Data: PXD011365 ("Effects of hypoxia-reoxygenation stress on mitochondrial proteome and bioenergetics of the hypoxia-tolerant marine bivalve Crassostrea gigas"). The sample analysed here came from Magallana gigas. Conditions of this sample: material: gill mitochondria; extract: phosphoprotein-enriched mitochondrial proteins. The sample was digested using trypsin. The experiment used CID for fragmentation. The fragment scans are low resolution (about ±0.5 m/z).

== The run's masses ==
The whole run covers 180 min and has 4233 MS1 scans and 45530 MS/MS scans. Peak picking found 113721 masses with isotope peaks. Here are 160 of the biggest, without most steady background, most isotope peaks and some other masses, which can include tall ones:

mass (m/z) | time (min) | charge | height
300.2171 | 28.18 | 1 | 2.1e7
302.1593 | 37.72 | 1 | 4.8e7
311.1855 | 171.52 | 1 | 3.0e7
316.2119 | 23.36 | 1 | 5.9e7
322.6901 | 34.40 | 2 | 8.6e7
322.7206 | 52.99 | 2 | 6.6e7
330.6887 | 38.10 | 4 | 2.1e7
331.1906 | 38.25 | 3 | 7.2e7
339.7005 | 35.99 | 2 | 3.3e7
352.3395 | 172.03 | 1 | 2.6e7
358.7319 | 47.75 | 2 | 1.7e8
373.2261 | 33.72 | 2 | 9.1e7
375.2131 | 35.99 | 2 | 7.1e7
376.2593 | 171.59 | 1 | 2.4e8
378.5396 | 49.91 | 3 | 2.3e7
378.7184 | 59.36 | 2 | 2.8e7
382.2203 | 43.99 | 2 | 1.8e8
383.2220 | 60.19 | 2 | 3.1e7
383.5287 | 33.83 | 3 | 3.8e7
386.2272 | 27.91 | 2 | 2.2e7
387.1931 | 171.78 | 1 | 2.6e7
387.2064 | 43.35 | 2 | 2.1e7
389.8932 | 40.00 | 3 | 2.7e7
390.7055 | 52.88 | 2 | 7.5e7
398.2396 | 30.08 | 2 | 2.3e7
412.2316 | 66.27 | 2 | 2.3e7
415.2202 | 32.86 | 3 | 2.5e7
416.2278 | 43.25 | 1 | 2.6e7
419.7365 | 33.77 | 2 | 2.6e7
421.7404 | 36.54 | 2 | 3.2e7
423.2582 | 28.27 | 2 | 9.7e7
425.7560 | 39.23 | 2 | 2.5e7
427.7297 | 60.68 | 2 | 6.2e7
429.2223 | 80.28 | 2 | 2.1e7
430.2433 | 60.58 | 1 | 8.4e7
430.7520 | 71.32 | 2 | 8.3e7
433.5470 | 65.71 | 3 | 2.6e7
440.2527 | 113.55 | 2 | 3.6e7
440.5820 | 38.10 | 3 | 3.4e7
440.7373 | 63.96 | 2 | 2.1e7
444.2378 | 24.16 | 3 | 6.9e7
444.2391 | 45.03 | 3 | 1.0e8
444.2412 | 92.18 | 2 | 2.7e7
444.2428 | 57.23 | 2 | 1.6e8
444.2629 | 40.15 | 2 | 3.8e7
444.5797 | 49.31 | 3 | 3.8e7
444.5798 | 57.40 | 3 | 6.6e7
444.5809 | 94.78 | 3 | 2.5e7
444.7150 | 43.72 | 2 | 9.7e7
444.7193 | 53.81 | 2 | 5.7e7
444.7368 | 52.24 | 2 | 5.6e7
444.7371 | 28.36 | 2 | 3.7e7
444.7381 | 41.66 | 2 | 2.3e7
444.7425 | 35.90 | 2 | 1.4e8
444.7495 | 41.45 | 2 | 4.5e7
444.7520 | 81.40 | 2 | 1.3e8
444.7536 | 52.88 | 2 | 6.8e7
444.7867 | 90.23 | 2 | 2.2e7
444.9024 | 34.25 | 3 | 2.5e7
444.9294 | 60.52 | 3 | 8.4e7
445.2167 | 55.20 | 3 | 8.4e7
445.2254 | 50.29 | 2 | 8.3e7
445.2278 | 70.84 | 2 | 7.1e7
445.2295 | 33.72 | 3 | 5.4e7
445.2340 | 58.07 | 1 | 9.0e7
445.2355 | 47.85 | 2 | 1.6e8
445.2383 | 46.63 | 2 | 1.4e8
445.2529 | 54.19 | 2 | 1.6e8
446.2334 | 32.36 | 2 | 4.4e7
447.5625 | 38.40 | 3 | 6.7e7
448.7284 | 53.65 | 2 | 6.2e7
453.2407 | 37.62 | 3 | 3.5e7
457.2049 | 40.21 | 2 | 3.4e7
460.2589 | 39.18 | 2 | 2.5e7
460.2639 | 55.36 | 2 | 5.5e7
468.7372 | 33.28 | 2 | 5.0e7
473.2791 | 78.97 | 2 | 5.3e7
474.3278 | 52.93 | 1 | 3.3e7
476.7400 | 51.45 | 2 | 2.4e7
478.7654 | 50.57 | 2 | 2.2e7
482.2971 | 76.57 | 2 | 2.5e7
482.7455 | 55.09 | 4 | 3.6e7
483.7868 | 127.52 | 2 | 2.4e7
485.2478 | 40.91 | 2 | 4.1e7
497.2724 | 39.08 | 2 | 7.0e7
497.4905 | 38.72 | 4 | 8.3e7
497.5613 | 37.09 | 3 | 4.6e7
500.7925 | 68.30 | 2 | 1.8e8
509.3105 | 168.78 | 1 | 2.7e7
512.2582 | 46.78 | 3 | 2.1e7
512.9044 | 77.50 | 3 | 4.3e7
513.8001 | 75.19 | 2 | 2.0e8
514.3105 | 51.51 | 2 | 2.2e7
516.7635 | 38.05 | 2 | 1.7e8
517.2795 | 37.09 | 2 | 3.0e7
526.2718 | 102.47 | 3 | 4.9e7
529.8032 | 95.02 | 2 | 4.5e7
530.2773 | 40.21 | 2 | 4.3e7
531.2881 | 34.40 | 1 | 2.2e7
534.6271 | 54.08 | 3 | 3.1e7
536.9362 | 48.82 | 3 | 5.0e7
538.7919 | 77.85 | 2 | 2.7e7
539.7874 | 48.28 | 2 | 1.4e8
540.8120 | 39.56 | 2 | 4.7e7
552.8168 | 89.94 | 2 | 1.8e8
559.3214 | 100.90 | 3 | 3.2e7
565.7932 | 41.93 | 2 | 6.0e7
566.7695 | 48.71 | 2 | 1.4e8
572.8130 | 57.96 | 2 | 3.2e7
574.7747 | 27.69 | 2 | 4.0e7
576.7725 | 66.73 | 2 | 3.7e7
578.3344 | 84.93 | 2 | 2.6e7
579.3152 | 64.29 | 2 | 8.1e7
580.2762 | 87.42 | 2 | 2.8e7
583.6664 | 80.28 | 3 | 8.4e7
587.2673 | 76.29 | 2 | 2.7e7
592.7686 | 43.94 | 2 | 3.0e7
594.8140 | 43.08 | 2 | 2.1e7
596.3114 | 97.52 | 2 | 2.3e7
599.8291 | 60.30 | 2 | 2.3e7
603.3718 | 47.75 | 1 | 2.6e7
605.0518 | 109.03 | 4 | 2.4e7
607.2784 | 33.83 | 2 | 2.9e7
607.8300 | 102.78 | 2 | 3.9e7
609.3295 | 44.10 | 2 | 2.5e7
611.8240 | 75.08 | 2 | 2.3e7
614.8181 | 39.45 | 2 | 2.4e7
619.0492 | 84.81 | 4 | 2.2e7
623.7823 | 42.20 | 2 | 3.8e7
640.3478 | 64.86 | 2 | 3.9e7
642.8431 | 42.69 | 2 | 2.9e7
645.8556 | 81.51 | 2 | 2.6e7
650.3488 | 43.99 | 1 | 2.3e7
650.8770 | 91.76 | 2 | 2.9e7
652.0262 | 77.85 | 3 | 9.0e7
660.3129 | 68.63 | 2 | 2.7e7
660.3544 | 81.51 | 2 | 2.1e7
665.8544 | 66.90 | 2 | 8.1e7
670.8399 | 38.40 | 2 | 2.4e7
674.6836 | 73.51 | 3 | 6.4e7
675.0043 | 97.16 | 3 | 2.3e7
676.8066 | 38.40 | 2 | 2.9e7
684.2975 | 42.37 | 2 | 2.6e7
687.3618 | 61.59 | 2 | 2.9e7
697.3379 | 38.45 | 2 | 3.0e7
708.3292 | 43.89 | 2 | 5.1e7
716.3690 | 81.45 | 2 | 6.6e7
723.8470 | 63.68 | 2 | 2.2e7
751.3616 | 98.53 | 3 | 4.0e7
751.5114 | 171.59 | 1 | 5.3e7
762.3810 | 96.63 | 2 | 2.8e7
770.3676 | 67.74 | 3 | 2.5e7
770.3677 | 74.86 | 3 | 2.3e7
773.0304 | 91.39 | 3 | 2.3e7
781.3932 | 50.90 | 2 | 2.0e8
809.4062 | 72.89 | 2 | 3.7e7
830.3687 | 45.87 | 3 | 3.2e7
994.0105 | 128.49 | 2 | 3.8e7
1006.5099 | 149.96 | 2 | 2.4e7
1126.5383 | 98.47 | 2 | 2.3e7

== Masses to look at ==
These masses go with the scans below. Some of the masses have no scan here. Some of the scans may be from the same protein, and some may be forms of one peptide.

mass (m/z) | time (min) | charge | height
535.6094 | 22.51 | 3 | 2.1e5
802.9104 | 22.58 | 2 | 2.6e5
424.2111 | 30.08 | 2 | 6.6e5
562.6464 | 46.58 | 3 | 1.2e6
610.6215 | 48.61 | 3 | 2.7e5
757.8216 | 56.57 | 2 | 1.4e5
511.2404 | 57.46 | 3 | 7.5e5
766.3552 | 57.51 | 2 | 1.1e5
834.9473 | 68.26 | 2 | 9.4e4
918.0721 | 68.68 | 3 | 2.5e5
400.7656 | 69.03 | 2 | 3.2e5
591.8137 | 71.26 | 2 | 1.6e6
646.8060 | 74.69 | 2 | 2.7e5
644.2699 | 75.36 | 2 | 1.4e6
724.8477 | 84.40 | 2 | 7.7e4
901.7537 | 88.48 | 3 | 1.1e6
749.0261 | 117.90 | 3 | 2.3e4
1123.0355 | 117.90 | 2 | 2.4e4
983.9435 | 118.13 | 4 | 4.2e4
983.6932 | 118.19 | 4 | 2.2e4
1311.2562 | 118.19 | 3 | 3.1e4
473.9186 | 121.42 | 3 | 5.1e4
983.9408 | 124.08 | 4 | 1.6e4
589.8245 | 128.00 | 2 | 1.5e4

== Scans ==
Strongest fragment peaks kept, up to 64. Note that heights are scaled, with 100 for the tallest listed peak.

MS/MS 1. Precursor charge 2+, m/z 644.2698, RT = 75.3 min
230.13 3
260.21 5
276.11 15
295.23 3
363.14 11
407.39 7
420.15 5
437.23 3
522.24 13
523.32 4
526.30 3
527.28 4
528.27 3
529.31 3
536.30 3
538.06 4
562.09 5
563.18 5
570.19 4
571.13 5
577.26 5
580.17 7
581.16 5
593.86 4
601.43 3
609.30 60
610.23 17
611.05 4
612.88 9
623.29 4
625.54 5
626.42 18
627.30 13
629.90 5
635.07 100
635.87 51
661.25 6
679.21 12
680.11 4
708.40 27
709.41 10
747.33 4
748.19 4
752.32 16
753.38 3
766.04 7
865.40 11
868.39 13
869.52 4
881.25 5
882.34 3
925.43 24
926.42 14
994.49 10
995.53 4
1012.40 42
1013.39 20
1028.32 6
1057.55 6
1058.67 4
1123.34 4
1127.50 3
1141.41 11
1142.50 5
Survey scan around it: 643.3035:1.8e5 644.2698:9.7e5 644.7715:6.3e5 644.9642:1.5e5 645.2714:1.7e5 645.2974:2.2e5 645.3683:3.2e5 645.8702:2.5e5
Labelled peaks: 260.21 = y2 +IK, 407.39 = y3 +F, 522.24 = y4 +D, 609.30 = y5 +S, 708.40 = y6 +V, 868.39 = y7 +C(cam), 925.43 = y8 +G, 1012.40 = y9 +S, 1127.50 = y10 +D, 276.11 = b2 +C(cam)D, 363.14 = b3 +S, 420.15 = b4 +G, 580.17 = b5 +C(cam), 679.21 = b6 +V, 881.25 = b8 +SD, 1028.32 = b9 +F, 1141.41 = b10 +I, 994.49 = y9-H2O, 562.09 = b5-H2O, 661.25 = b6-H2O, 748.19 = b7-H2O, 1123.34 = b10-H2O, 635.07 = precursor-H2O++, 523.32 = y4 iso1, 610.23 = y5 iso1, 680.11 = b6 iso1, 709.41 = y6 iso1, 869.52 = y7 iso1, 882.34 = b8 iso1, 926.42 = y8 iso1, 1013.39 = y9 iso1, 1142.50 = b10 iso1
Peptide candidates: {"C(cam)DSGC(cam)VSDFIK": 0.99}

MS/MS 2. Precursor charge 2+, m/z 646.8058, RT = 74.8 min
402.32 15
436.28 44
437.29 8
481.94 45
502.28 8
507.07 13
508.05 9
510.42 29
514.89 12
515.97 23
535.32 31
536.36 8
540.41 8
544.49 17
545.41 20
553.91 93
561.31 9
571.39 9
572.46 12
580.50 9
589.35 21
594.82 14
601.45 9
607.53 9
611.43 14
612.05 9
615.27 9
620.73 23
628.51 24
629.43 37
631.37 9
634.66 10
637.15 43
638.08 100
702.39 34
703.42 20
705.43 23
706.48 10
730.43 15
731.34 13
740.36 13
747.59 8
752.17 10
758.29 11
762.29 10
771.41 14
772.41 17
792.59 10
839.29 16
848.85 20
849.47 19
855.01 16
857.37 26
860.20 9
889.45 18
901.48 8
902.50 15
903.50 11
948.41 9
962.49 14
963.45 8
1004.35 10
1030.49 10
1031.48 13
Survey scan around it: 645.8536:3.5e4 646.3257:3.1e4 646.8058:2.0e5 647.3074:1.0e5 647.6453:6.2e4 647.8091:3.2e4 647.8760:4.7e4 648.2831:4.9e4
Labelled peaks: 436.28 = y3 +FNR, 535.32 = y4 +V, 705.43 = y6 +GL, 962.49 = y8 +PC(cam), 481.94 = y8++, 510.42 = y9++ +G, 553.91 = y10++ +S, 758.29 = b8, 857.37 = b9 +V, 1004.35 = b10 +F, 740.36 = b8-H2O, 638.08 = precursor-H2O++, 437.29 = y3 iso1, 536.36 = y4 iso1, 706.48 = y6 iso1, 963.45 = y8 iso1
Peptide candidates: {"GESGPC(cam)GLVFNR": 0.99}

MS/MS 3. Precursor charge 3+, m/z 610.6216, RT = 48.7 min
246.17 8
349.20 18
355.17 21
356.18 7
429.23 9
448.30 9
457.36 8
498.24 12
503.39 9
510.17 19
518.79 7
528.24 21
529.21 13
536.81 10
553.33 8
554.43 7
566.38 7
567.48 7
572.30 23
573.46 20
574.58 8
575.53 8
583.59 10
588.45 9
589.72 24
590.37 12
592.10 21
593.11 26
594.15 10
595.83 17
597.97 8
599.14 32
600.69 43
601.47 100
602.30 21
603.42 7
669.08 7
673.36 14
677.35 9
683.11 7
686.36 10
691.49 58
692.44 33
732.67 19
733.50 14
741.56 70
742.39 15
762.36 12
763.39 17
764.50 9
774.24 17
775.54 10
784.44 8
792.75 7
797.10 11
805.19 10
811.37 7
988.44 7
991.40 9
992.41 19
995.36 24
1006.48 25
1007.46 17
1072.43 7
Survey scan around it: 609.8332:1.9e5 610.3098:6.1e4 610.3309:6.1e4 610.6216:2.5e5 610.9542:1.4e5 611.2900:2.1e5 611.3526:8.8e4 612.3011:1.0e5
Labelled peaks: 246.17 = y2 +AR, 572.30 = y5 +PND, 686.36 = y6 +N, 592.10 = y10++, 691.49 = y12++ +SI, 741.56 = y13++ +V, 349.20 = b2 +(cam)-YQ, 448.30 = b3 +V, 792.75 = b13++
Peptide candidates: {"(cam)-YQVSIHETENPNDAR": 0.85}

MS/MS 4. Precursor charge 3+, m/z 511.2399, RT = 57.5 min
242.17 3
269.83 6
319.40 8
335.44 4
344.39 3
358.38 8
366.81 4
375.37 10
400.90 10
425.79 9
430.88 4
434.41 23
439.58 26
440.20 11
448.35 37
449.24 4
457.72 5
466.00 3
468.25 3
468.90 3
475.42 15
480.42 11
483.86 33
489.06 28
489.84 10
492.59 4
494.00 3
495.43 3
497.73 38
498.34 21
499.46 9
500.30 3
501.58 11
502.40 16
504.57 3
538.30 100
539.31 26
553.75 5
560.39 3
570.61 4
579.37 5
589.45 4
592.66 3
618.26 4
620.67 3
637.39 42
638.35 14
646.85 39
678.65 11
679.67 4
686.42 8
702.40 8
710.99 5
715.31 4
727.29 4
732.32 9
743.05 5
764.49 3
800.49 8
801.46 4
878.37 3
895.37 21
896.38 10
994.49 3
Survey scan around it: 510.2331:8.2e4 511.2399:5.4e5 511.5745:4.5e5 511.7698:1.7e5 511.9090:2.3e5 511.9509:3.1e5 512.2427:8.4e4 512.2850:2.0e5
Labelled peaks: 375.37 = y3 +LDK, 538.30 = y4 +Y, 637.39 = y5 +V, 319.40 = y5++, 800.49 = y6 +Y, 400.90 = y6++, 457.72 = y7++ +N, 618.26 = b5, 732.32 = b6 +N, 366.81 = b6++, 895.37 = b7 +Y, 448.35 = b7++, 994.49 = b8 +V, 497.73 = b8++, 579.37 = b9++ +Y, 638.35 = y5 iso1, 801.46 = y6 iso1, 896.38 = b7 iso1
Peptide candidates: {"SEHTYNYVYLDK": 0.99}

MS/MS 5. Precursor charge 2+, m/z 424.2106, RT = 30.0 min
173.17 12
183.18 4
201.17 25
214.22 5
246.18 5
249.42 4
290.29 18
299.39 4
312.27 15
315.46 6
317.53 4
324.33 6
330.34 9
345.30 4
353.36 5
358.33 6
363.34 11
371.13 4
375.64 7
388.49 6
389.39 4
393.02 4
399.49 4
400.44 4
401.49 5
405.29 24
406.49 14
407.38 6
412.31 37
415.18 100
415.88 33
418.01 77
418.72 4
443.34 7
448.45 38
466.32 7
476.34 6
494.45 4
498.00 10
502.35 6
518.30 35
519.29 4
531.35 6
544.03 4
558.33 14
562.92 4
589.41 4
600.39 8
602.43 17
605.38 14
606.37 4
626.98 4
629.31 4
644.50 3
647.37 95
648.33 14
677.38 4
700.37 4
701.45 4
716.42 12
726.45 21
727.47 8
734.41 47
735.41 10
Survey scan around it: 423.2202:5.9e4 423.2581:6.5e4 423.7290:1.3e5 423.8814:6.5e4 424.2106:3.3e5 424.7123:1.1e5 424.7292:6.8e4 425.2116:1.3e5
Labelled peaks: 290.29 = y2 +DR, 405.29 = y3 +D, 518.30 = y4 +L, 647.37 = y5 +E, 734.41 = y6 +S, 201.17 = b2 +IS, 330.34 = b3 +E, 443.34 = b4 +L, 558.33 = b5 +D, 629.31 = y5-H2O, 716.42 = y6-H2O, 183.18 = b2-H2O, 312.27 = b3-H2O, 173.17 = a2, 415.18 = precursor-H2O++, 519.29 = y4 iso1, 648.33 = y5 iso1, 735.41 = y6 iso1
Peptide candidates: {"ISELDDR": 0.98}

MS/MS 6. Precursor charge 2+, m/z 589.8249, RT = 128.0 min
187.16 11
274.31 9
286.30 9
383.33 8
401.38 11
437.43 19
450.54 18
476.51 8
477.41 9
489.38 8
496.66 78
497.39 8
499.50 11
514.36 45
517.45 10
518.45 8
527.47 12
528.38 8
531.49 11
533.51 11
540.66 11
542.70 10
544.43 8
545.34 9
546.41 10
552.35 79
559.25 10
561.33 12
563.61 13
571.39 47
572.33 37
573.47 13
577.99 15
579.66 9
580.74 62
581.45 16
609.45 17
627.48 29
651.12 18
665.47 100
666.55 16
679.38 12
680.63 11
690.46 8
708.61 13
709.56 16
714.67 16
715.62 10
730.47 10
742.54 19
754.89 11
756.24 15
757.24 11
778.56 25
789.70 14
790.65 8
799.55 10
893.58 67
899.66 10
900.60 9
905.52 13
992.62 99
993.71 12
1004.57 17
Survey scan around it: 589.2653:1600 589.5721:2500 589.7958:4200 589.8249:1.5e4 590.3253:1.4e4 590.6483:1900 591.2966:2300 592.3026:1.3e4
Labelled peaks: 274.31 = y2 +VR, 437.43 = y3 +Y, 552.35 = y4 +D, 665.47 = y5 +L, 778.56 = y6 +L, 893.58 = y7 +D, 992.62 = y8 +V, 546.41 = y9++ +V, 187.16 = b2 +SV, 286.30 = b3 +V, 401.38 = b4 +D, 514.36 = b5 +L, 627.48 = b6 +L, 742.54 = b7 +D, 905.52 = b8 +Y, 1004.57 = b9 +V, 383.33 = b4-H2O, 609.45 = b6-H2O, 580.74 = precursor-H2O++, 666.55 = y5 iso1, 993.71 = y8 iso1
Peptide candidates: {"SVVDLLDYVR": 0.99}

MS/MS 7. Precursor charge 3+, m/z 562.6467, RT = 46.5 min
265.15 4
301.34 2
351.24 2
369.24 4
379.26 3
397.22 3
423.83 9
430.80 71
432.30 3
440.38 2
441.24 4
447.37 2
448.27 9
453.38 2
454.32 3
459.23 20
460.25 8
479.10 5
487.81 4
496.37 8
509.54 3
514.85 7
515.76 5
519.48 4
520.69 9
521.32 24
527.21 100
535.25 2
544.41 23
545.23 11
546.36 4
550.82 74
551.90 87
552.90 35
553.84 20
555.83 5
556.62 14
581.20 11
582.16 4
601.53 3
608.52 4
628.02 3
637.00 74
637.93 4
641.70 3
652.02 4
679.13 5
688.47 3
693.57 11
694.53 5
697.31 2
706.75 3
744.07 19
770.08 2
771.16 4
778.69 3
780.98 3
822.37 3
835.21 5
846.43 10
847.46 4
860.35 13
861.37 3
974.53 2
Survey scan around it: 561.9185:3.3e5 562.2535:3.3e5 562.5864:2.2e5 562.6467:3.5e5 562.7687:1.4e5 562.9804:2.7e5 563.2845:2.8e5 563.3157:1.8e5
Labelled peaks: 688.47 = y6, 846.43 = y8 +GT, 423.83 = y8++, 974.53 = y9 +Q, 487.81 = y9++, 544.41 = y10++ +L, 608.52 = y11++ +Q, 637.00 = y12++ +G, 693.57 = y13++ +L, 744.07 = y14++ +T, 397.22 = b4-NH3, 581.20 = b6-H2O, 556.62 = precursor-H2O+++, 582.16 = b6-H2O iso1, 847.46 = y8 iso1
Peptide candidates: {"QATLGQLQGTEGNLKK": 0.99}

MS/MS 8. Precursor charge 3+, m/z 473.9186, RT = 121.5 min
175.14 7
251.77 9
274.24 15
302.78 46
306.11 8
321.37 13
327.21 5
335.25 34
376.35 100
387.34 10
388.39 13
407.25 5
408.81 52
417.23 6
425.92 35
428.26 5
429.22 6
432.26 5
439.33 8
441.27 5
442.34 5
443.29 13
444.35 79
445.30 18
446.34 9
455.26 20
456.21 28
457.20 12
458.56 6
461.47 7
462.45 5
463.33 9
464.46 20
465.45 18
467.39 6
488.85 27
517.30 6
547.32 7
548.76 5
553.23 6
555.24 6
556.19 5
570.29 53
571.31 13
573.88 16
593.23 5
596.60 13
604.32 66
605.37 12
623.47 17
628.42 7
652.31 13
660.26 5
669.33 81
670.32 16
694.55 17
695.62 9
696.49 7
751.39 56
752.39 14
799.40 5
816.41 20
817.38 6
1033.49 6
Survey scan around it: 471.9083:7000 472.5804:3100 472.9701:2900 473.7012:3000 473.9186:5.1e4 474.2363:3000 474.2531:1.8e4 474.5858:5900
Labelled peaks: 175.14 = y1 +R, 274.24 = y2 +V, 387.34 = y3 +L, 444.35 = y4 +G, 604.32 = y5 +C(cam), 302.78 = y5++, 751.39 = y6 +F, 376.35 = y6++, 425.92 = y7++ +V, 547.32 = y9++ +NE, 327.21 = b3 +INV, 441.27 = b4 +N, 570.29 = b5 +E, 669.33 = b6 +V, 335.25 = b6++, 816.41 = b7 +F, 408.81 = b7++, 488.85 = b8++ +C(cam), 1033.49 = b9 +G, 517.30 = b9++, 573.88 = b10++ +L, 623.47 = b11++ +V, 553.23 = b5-NH3, 652.31 = b6-NH3, 799.40 = b7-NH3, 445.30 = y4 iso1, 571.31 = b5 iso1, 605.37 = y5 iso1, 670.32 = b6 iso1, 752.39 = y6 iso1, 817.38 = b7 iso1
Peptide candidates: {"INVNEVFC(cam)GLVR": 0.99}

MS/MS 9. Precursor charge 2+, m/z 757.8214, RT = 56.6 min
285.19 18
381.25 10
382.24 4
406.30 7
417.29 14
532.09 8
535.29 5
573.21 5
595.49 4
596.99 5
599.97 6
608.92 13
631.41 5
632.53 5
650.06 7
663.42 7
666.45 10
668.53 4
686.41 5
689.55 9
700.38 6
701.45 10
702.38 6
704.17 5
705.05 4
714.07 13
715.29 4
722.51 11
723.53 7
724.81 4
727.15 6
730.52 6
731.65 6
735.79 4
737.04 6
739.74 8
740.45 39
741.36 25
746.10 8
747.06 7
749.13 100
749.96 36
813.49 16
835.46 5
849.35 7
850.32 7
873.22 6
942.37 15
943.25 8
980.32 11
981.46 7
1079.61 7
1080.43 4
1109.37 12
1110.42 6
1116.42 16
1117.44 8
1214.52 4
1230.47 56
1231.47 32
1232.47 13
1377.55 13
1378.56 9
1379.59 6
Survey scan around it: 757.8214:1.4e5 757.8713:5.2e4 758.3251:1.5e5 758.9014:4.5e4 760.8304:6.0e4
Labelled peaks: 406.30 = y4, 535.29 = y5 +E, 666.45 = y6 +M, 813.49 = y7 +F, 942.37 = y8 +E, 1116.42 = y9 +C(pam), 1230.47 = y10 +N, 1377.55 = y11 +F, 689.55 = y11++, 285.19 = b2 +HF, 573.21 = b4 +NC(pam), 849.35 = b6 +EF, 980.32 = b7 +M, 1109.37 = b8 +E, 381.25 = b3-H2O, 749.13 = precursor-H2O++, 943.25 = y8 iso1, 981.46 = b7 iso1, 1110.42 = b8 iso1, 1117.44 = y9 iso1, 1231.47 = y10 iso1, 1378.56 = y11 iso1
Peptide candidates: {"HFNC(pam)EFMETSAK": 0.90}

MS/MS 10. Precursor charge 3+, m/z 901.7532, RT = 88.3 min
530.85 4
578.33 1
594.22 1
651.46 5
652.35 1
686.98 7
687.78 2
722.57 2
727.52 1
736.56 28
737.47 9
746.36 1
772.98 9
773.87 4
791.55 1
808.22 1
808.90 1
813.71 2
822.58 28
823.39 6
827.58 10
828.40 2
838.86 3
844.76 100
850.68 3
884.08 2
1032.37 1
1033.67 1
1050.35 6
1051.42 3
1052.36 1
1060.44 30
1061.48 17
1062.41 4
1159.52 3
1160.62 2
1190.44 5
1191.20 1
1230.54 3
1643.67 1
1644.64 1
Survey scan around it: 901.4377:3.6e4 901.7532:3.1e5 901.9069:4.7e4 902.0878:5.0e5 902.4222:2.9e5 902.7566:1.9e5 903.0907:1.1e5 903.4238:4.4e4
Labelled peaks: none made
Peptide candidates: unknown

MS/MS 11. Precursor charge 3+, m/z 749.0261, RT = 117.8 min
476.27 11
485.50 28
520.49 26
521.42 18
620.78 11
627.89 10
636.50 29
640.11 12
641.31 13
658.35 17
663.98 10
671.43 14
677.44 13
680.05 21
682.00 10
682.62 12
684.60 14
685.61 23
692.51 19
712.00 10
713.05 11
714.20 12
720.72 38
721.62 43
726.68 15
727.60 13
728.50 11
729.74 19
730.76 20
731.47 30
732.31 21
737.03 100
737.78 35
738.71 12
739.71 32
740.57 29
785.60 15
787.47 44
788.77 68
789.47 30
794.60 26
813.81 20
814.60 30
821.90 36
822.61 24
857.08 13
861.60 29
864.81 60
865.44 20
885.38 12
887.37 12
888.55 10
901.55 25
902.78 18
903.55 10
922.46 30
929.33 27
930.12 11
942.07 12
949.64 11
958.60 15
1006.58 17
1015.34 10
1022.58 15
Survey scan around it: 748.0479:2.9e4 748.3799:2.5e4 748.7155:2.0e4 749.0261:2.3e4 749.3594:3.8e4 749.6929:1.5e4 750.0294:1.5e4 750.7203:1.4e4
Labelled peaks: 476.27 = y4, 787.47 = y7 +PTL, 901.55 = y8 +N, 636.50 = y11++ +PSW, 680.05 = y12++ +S, 737.78 = y13++ +D, 794.60 = y14++ +N, 958.60 = y17++ +DNV, 1015.34 = y18++ +I, 658.35 = b6, 887.37 = b8 +ND, 885.38 = b16++, 942.07 = b17++ +L, 720.72 = b13-H2O++
Peptide candidates: {"DTIDNVNDSPSWNPTLLESK": 0.90}

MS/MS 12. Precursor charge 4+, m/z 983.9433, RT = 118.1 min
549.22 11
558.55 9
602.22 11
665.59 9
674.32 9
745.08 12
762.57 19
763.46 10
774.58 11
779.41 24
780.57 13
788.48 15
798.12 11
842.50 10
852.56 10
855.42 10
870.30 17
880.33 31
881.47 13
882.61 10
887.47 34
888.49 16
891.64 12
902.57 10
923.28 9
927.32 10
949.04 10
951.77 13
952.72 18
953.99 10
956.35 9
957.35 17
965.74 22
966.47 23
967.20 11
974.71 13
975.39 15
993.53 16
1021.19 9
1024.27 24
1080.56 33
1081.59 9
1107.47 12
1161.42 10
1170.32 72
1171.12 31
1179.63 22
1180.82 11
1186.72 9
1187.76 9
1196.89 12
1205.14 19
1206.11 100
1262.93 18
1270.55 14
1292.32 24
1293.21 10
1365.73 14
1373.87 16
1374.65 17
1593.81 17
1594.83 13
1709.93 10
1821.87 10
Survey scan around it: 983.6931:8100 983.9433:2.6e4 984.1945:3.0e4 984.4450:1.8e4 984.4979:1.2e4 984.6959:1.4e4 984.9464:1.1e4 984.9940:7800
Labelled peaks: 779.41 = y7, 880.33 = y8 +T, 993.53 = y9 +L, 1270.55 = y11 +NY, 762.57 = y14++ +PGV, 842.50 = y15++ +C(cam), 1021.19 = y18++ +ENN, 1170.32 = y21++ +PSN, 1292.32 = y23++ +DE, 1373.87 = y24++ +Y, 887.47 = b8, 1186.72 = b12, 1593.81 = b15 +YDE, 1205.14 = b22++, 674.32 = y6-H2O, 780.57 = y7 iso1, 881.47 = y8 iso1, 888.49 = b8 iso1, 1594.83 = b15 iso1
Peptide candidates: {"QQLAEGFLGNGAYDEPSNENNC(cam)PGVNYLTSQC(cam)SVAK via the M+1 peak": 0.75, "QQLAEGFLGN(deam)GAYDEPSNENNC(cam)PGVNYLTSQC(cam)SVAK": 0.05}

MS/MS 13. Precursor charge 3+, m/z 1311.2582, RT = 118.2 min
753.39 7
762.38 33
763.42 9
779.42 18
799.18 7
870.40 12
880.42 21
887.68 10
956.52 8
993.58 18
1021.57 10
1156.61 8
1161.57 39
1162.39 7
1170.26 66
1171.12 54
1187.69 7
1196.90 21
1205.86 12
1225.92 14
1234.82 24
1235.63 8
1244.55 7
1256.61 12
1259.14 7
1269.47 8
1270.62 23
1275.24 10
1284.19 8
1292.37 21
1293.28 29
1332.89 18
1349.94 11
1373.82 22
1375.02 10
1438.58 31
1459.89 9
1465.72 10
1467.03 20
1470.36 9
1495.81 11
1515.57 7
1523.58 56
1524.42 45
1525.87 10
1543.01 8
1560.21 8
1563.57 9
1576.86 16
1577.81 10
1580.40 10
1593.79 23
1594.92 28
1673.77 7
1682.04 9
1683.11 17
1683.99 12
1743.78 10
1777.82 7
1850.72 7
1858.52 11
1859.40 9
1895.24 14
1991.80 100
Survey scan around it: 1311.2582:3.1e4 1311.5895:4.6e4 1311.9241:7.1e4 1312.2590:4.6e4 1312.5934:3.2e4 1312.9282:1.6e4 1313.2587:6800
Labelled peaks: 779.42 = y7, 880.42 = y8 +T, 993.58 = y9 +L, 1156.61 = y10 +Y, 1270.62 = y11 +N, 956.52 = y17++, 1170.26 = y21++, 1234.82 = y22++ +E, 1292.37 = y23++ +D, 1373.82 = y24++ +Y, 1682.04 = y31++, 1593.79 = b15, 1777.82 = b17 +PS, 1470.36 = b27++, 870.40 = b8-NH3, 1673.77 = b16-NH3, 1244.55 = b23-H2O++, 762.38 = y14++ or y7-NH3, 1523.58 = y28++ or y14, 1594.92 = b15 iso1
Peptide candidates: {"QQLAEGFLGNGAYDEPSNENNC(cam)PGVNYLTSQC(cam)SVAK": 0.90}

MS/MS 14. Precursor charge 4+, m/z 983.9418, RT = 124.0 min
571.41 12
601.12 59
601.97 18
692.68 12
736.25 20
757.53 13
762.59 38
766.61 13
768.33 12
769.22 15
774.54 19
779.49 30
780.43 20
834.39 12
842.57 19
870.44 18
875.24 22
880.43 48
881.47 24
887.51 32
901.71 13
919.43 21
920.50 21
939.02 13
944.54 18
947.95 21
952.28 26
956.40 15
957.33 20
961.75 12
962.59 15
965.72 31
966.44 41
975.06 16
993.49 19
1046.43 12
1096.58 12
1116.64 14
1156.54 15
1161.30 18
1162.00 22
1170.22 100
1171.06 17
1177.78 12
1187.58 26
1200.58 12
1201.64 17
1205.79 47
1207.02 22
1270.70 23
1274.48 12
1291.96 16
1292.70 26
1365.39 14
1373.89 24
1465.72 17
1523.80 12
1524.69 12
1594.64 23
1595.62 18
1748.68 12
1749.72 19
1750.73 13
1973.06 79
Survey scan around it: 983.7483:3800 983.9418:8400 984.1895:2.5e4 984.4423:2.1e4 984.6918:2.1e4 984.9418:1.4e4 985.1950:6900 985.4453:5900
Against scan 13, this peptide measures about 0.99 Da heavier. The peaks in common include that scan's y7, y8, y9, y10, y11, y21++, y23++ and y24++.
Labelled peaks: 779.49 = y7, 880.43 = y8 +T, 993.49 = y9 +L, 1156.54 = y10 +Y, 1270.70 = y11 +N, 1523.80 = y14 +PGV, 762.59 = y14++, 842.57 = y15++ +C(cam), 1170.22 = y21++, 1291.96 = y23++ +DE, 1373.89 = y24++ +Y, 774.54 = b7, 887.51 = b8 +L, 944.54 = b9 +G, 1187.58 = b12 +N(deam)GA, 1465.72 = b14 +YD, 1594.64 = b15 +E, 1205.79 = b22++, 870.44 = b8-NH3, 1116.64 = b11 or b21-H2O++, 881.47 = y8 iso1, 1524.69 = y14 iso1, 1595.62 = b15 iso1
Peptide candidates: {"QQLAEGFLGN(deam)GAYDEPSNENNC(cam)PGVNYLTSQC(cam)SVAK": 0.65, "Q(deam)QLAEGFLGNGAYDEPSNENNC(cam)PGVNYLTSQC(cam)SVAK": 0.15}
The fragments leave the site open.

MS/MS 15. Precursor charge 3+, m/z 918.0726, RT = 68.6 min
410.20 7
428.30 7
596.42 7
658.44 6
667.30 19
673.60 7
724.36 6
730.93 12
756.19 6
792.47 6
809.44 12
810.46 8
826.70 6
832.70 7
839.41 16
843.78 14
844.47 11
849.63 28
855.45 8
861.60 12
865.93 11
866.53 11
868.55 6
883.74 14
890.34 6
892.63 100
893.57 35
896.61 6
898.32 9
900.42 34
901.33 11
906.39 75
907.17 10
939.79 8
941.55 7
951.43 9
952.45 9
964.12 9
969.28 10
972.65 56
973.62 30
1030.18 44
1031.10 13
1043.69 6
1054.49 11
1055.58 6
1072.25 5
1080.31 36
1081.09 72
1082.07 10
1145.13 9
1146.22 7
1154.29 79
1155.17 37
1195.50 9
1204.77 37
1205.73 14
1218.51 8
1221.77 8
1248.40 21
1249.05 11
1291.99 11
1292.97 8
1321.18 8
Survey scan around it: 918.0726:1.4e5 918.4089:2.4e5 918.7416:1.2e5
Labelled peaks: 596.42 = y5, 667.30 = y6 +A, 839.41 = y8 +GD, 1054.49 = y10 +NT, 673.60 = y12++ +KY, 730.93 = y13++ +D, 843.78 = y15++ +PE, 892.63 = y16++ +P, 972.65 = y17++ +C(cam), 1030.18 = y18++ +D, 1080.31 = y19++ +T, 1154.29 = y20++ +F, 1204.77 = y21++ +T, 1248.40 = y22++ +S, 832.70 = y22+++, 1291.99 = y23++ +S, 861.60 = y23+++, 809.44 = b8, 969.28 = b9 +C(cam), 1043.69 = b19++, 1145.13 = y20-H2O++, 428.30 = b5-H2O, 951.43 = b9-H2O, 810.46 = b8 iso1, 1055.58 = y10 iso1
Peptide candidates: {"LGSSTFTDC(cam)PPEDKYNTGDAYAQSK": 0.99}

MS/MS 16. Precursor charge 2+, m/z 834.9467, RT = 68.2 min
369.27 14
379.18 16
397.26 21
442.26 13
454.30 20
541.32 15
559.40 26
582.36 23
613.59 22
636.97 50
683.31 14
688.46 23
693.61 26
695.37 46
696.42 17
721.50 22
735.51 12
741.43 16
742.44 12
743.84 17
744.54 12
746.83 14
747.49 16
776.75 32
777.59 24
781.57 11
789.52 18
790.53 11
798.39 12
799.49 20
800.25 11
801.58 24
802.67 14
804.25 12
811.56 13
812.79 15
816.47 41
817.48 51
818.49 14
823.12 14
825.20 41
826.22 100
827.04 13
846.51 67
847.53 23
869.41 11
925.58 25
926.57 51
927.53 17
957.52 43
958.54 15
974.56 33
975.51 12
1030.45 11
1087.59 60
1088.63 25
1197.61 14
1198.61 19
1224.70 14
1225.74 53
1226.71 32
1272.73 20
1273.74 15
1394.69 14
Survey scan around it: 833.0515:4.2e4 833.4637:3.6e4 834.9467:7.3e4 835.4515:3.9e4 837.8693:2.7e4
Relative to scan 7, the neutral mass is about 17.04 Da lighter. The peaks in common include scan 7's y6, y8, y9, y12++ and y13++.
Labelled peaks: 559.40 = y5, 688.46 = y6 +E, 789.52 = y7 +T, 846.51 = y8 +G, 974.56 = y9 +Q, 1087.59 = y10 +L, 1272.73 = y12 +GQ, 636.97 = y12++, 693.61 = y13++ +L, 397.26 = b4, 454.30 = b5 +G, 582.36 = b6 +Q, 695.37 = b7 +L, 1394.69 = b14, 541.32 = y5-H2O, 957.52 = y9-NH3, 379.18 = b4-H2O, 369.27 = a4, 826.22 = precursor-H2O++, 696.42 = b7 iso1, 790.53 = y7 iso1, 847.53 = y8 iso1, 958.54 = y9-NH3 iso1, 975.51 = y9 iso1, 1088.63 = y10 iso1, 1273.74 = y12 iso1
Peptide candidates: {"(pyro)-QATLGQLQGTEGNLKK": 0.99}

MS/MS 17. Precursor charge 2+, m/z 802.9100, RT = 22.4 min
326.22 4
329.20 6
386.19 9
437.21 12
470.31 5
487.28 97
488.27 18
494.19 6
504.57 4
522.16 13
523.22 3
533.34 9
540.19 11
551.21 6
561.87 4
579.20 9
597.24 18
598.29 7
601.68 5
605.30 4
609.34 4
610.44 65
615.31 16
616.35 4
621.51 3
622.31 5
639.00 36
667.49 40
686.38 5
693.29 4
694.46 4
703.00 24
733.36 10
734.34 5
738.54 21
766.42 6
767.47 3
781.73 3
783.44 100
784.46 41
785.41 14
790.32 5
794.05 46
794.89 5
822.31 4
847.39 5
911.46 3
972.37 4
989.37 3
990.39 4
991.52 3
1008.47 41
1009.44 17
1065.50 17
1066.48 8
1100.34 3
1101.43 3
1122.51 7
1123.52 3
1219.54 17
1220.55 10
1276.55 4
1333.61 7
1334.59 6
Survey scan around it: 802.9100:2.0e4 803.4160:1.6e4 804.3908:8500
Labelled peaks: 487.28 = y4, 615.31 = y5 +Q, 686.38 = y6 +A, 783.44 = y7 +P, 911.46 = y8 +Q, 1008.47 = y9 +P, 1065.50 = y10 +G, 533.34 = y10++, 1122.51 = y11 +G, 561.87 = y11++, 1219.54 = y12 +P, 610.44 = y12++, 1276.55 = y13 +G, 639.00 = y13++, 1333.61 = y14 +G, 667.49 = y14++, 703.00 = y15++ +A, 738.54 = y16++ +A, 329.20 = b4, 386.19 = b5 +G, 540.19 = b7 +PG, 597.24 = b8 +G, 822.31 = b10 +PQ, 990.39 = b12 +PA, 470.31 = y4-NH3, 766.42 = y7-NH3, 522.16 = b7-H2O, 579.20 = b8-H2O, 972.37 = b12-H2O, 794.05 = precursor-H2O++, 488.27 = y4 iso1, 616.35 = y5 iso1, 767.47 = y7-NH3 iso1, 784.46 = y7 iso1, 1009.44 = y9 iso1, 1066.48 = y10 iso1, 1123.52 = y11 iso1, 1220.55 = y12 iso1, 1334.59 = y14 iso1
Peptide candidates: {"(ac)-SAAGGPGGPQPAQPSKR": 0.99}

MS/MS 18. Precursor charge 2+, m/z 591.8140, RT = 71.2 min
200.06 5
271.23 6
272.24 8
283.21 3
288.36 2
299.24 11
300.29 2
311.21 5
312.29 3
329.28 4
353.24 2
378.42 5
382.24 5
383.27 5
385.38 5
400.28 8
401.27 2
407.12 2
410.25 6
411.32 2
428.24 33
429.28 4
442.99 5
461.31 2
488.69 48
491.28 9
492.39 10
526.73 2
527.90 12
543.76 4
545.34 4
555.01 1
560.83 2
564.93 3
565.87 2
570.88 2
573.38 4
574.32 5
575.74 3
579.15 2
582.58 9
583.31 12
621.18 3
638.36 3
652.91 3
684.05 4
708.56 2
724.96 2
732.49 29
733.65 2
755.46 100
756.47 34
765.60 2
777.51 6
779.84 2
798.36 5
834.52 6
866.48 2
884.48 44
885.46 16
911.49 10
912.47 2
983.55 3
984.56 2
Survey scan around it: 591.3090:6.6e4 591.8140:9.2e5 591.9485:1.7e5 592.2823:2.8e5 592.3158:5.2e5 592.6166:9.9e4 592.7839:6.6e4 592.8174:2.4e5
Labelled peaks: 272.24 = y2 +PR, 385.38 = y3 +L, 545.34 = y4 +C(cam), 755.46 = y6 +PL, 378.42 = y6++, 884.48 = y7 +E, 983.55 = y8 +V, 492.39 = y8++, 527.90 = y9++ +A, 200.06 = b3 +GAA, 299.24 = b4 +V, 428.24 = b5 +E, 638.36 = b7 +PL, 798.36 = b8 +C(cam), 911.49 = b9 +L, 410.25 = b5-H2O, 271.23 = a4, 400.28 = a5, 582.58 = precursor-H2O++, 411.32 = b5-H2O iso1, 429.28 = b5 iso1, 756.47 = y6 iso1, 885.46 = y7 iso1, 912.47 = b9 iso1, 984.56 = y8 iso1
Peptide candidates: {"GAAVEPLC(cam)LPR": 0.90}

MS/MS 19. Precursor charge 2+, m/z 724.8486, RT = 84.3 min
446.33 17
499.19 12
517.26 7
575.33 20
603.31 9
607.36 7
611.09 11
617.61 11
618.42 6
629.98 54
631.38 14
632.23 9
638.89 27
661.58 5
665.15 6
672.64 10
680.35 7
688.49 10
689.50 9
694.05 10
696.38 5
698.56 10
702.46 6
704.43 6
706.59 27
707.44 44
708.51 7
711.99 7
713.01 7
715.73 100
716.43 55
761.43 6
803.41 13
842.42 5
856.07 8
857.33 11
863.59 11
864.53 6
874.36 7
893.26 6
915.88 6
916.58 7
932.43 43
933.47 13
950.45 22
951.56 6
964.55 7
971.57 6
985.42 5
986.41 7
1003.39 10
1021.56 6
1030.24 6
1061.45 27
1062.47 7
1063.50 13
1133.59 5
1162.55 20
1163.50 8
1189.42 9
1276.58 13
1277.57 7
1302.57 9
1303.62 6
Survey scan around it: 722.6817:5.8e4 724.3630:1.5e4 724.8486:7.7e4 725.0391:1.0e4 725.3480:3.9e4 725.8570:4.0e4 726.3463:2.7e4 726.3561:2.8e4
Labelled peaks: 446.33 = y3 +WIK, 575.33 = y4 +E, 688.49 = y5 +I, 803.41 = y6 +D, 932.43 = y7 +E, 1061.45 = y8 +E, 1162.55 = y9 +T, 1276.58 = y10 +N, 638.89 = y10++, 517.26 = b5, 874.36 = b8 +EDI, 1003.39 = b9 +E, 1189.42 = b10 +W, 1302.57 = b11 +I, 629.98 = y10-H2O++, 499.19 = b5-H2O, 857.33 = b8-NH3, 985.42 = b9-H2O, 986.41 = b9-NH3, 715.73 = precursor-H2O++, 933.47 = y7 iso1, 1062.47 = y8 iso1, 1163.50 = y9 iso1, 1277.57 = y10 iso1, 1303.62 = b11 iso1
Peptide candidates: {"TANTEEDIEWIK": 0.99}

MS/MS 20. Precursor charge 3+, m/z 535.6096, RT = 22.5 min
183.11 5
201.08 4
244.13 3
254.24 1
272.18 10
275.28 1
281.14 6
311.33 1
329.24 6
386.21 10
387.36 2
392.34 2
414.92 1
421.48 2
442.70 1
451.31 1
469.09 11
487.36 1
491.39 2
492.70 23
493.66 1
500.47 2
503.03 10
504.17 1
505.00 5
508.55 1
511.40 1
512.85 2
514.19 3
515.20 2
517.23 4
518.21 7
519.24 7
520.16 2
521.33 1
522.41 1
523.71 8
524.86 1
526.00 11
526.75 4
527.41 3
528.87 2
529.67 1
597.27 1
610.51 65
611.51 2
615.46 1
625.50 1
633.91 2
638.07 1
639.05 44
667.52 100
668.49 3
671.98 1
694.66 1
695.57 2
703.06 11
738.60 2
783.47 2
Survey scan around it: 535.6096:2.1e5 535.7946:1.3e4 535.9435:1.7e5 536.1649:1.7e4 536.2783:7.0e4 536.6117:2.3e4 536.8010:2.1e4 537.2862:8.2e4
The same neutral mass as scan 17, in a different charge state and at about the same time. Recurring here: that scan's b4, b5, y7, y12++, y13++, y14++ and y15++.
Labelled peaks: 783.47 = y7, 392.34 = y7++, 505.00 = y9++ +PQ, 610.51 = y12++ +PGG, 639.05 = y13++ +G, 667.52 = y14++ +G, 703.06 = y15++ +A, 469.09 = y15+++, 492.70 = y16+++ +A, 201.08 = b2 +(ac)-SA, 272.18 = b3 +A, 329.24 = b4 +G, 386.21 = b5 +G, 183.11 = b2-H2O, 387.36 = b5 iso1
Peptide candidates: {"(ac)-SAAGGPGGPQPAQPSKR": 0.99}

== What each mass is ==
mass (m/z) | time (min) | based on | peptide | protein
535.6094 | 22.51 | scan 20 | (ac)-SAAGGPGGPQPAQPSKR | V-SNARE coiled-coil homology domain-containing protein (A0A8W8K4R1)
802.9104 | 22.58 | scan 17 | (ac)-SAAGGPGGPQPAQPSKR | V-SNARE coiled-coil homology domain-containing protein (A0A8W8K4R1)
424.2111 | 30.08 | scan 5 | ISELDDR | V-SNARE coiled-coil homology domain-containing protein (A0A8W8K4R1)
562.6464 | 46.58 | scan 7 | QATLGQLQGTEGNLKK | Uncharacterized protein (K1R095)
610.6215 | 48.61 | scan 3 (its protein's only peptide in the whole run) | (cam)-YQVSIHETENPNDAR | Sodium/potassium-transporting ATPase alpha chain (B3F730) (rests on one peptide)
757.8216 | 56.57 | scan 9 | HFNC(pam)EFMETSAK | small monomeric GTPase (A0A8W8LJN0)
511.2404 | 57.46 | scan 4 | SEHTYNYVYLDK | Uncharacterized protein (K1R095)
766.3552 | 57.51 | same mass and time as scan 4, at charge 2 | SEHTYNYVYLDK | Uncharacterized protein (K1R095)
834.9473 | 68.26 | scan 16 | (pyro)-QATLGQLQGTEGNLKK | Uncharacterized protein (K1R095)
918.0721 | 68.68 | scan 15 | LGSSTFTDC(cam)PPEDKYNTGDAYAQSK | Retinol dehydrogenase 14 (A0A8W8ID04)
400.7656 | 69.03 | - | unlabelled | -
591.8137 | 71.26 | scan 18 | GAAVEPLC(cam)LPR | Short-chain collagen C4 (A0A8W8IHG7)
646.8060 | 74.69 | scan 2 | GESGPC(cam)GLVFNR | StAR-related lipid transfer protein 3 (A0A8W8NKU5)
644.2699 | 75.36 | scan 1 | C(cam)DSGC(cam)VSDFIK | Uncharacterized protein (K1R095)
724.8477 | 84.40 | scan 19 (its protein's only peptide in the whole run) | TANTEEDIEWIK | Mitochondrial assembly of ribosomal large subunit protein 1 (A0A8W8KZU0) (rests on one peptide)
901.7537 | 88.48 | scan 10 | unlabelled | -
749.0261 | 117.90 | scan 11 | DTIDNVNDSPSWNPTLLESK | StAR-related lipid transfer protein 3 (A0A8W8NKU5)
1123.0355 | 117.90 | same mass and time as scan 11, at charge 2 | DTIDNVNDSPSWNPTLLESK | StAR-related lipid transfer protein 3 (A0A8W8NKU5)
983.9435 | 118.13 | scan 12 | QQLAEGFLGNGAYDEPSNENNC(cam)PGVNYLTSQC(cam)SVAK via the M+1 peak (modification uncertain) | Uncharacterized protein (K1R095)
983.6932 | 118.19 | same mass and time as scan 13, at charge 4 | QQLAEGFLGNGAYDEPSNENNC(cam)PGVNYLTSQC(cam)SVAK | Uncharacterized protein (K1R095)
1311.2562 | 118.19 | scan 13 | QQLAEGFLGNGAYDEPSNENNC(cam)PGVNYLTSQC(cam)SVAK | Uncharacterized protein (K1R095)
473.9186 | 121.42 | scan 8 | INVNEVFC(cam)GLVR | small monomeric GTPase (A0A8W8LJN0)
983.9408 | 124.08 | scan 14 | QQLAEGFLGN(deam)GAYDEPSNENNC(cam)PGVNYLTSQC(cam)SVAK (uncertain) | Uncharacterized protein (K1R095), if the peptide is right
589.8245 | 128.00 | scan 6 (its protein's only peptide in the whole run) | SVVDLLDYVR | CARD domain-containing protein (A0A8W8J499) (rests on one peptide)

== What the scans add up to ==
- Scans 1, 4, 7, 12, 13 and 16: 4 peptides of Uncharacterized protein (CGI_10019003, K1R095, Magallana gigas). These scans cover residues 338-353, 480-515 and 580-602 of its 604 residues. Scan 14 may belong here too.
- Scans 2 and 11: 2 peptides of StAR-related lipid transfer protein 3 (A0A8W8NKU5, Magallana gigas). These scans cover residues 347-366 and 429-440 of its 495 residues.
- Scans 5, 17 and 20: 2 peptides of V-SNARE coiled-coil homology domain-containing protein (A0A8W8K4R1, Magallana gigas). These scans cover residues 28-44 and 73-79 of its 172 residues.
- Scans 8 and 9: 2 peptides of small monomeric GTPase (A0A8W8LJN0, Magallana gigas). These scans cover residues 142-153 and 156-167 of its 191 residues.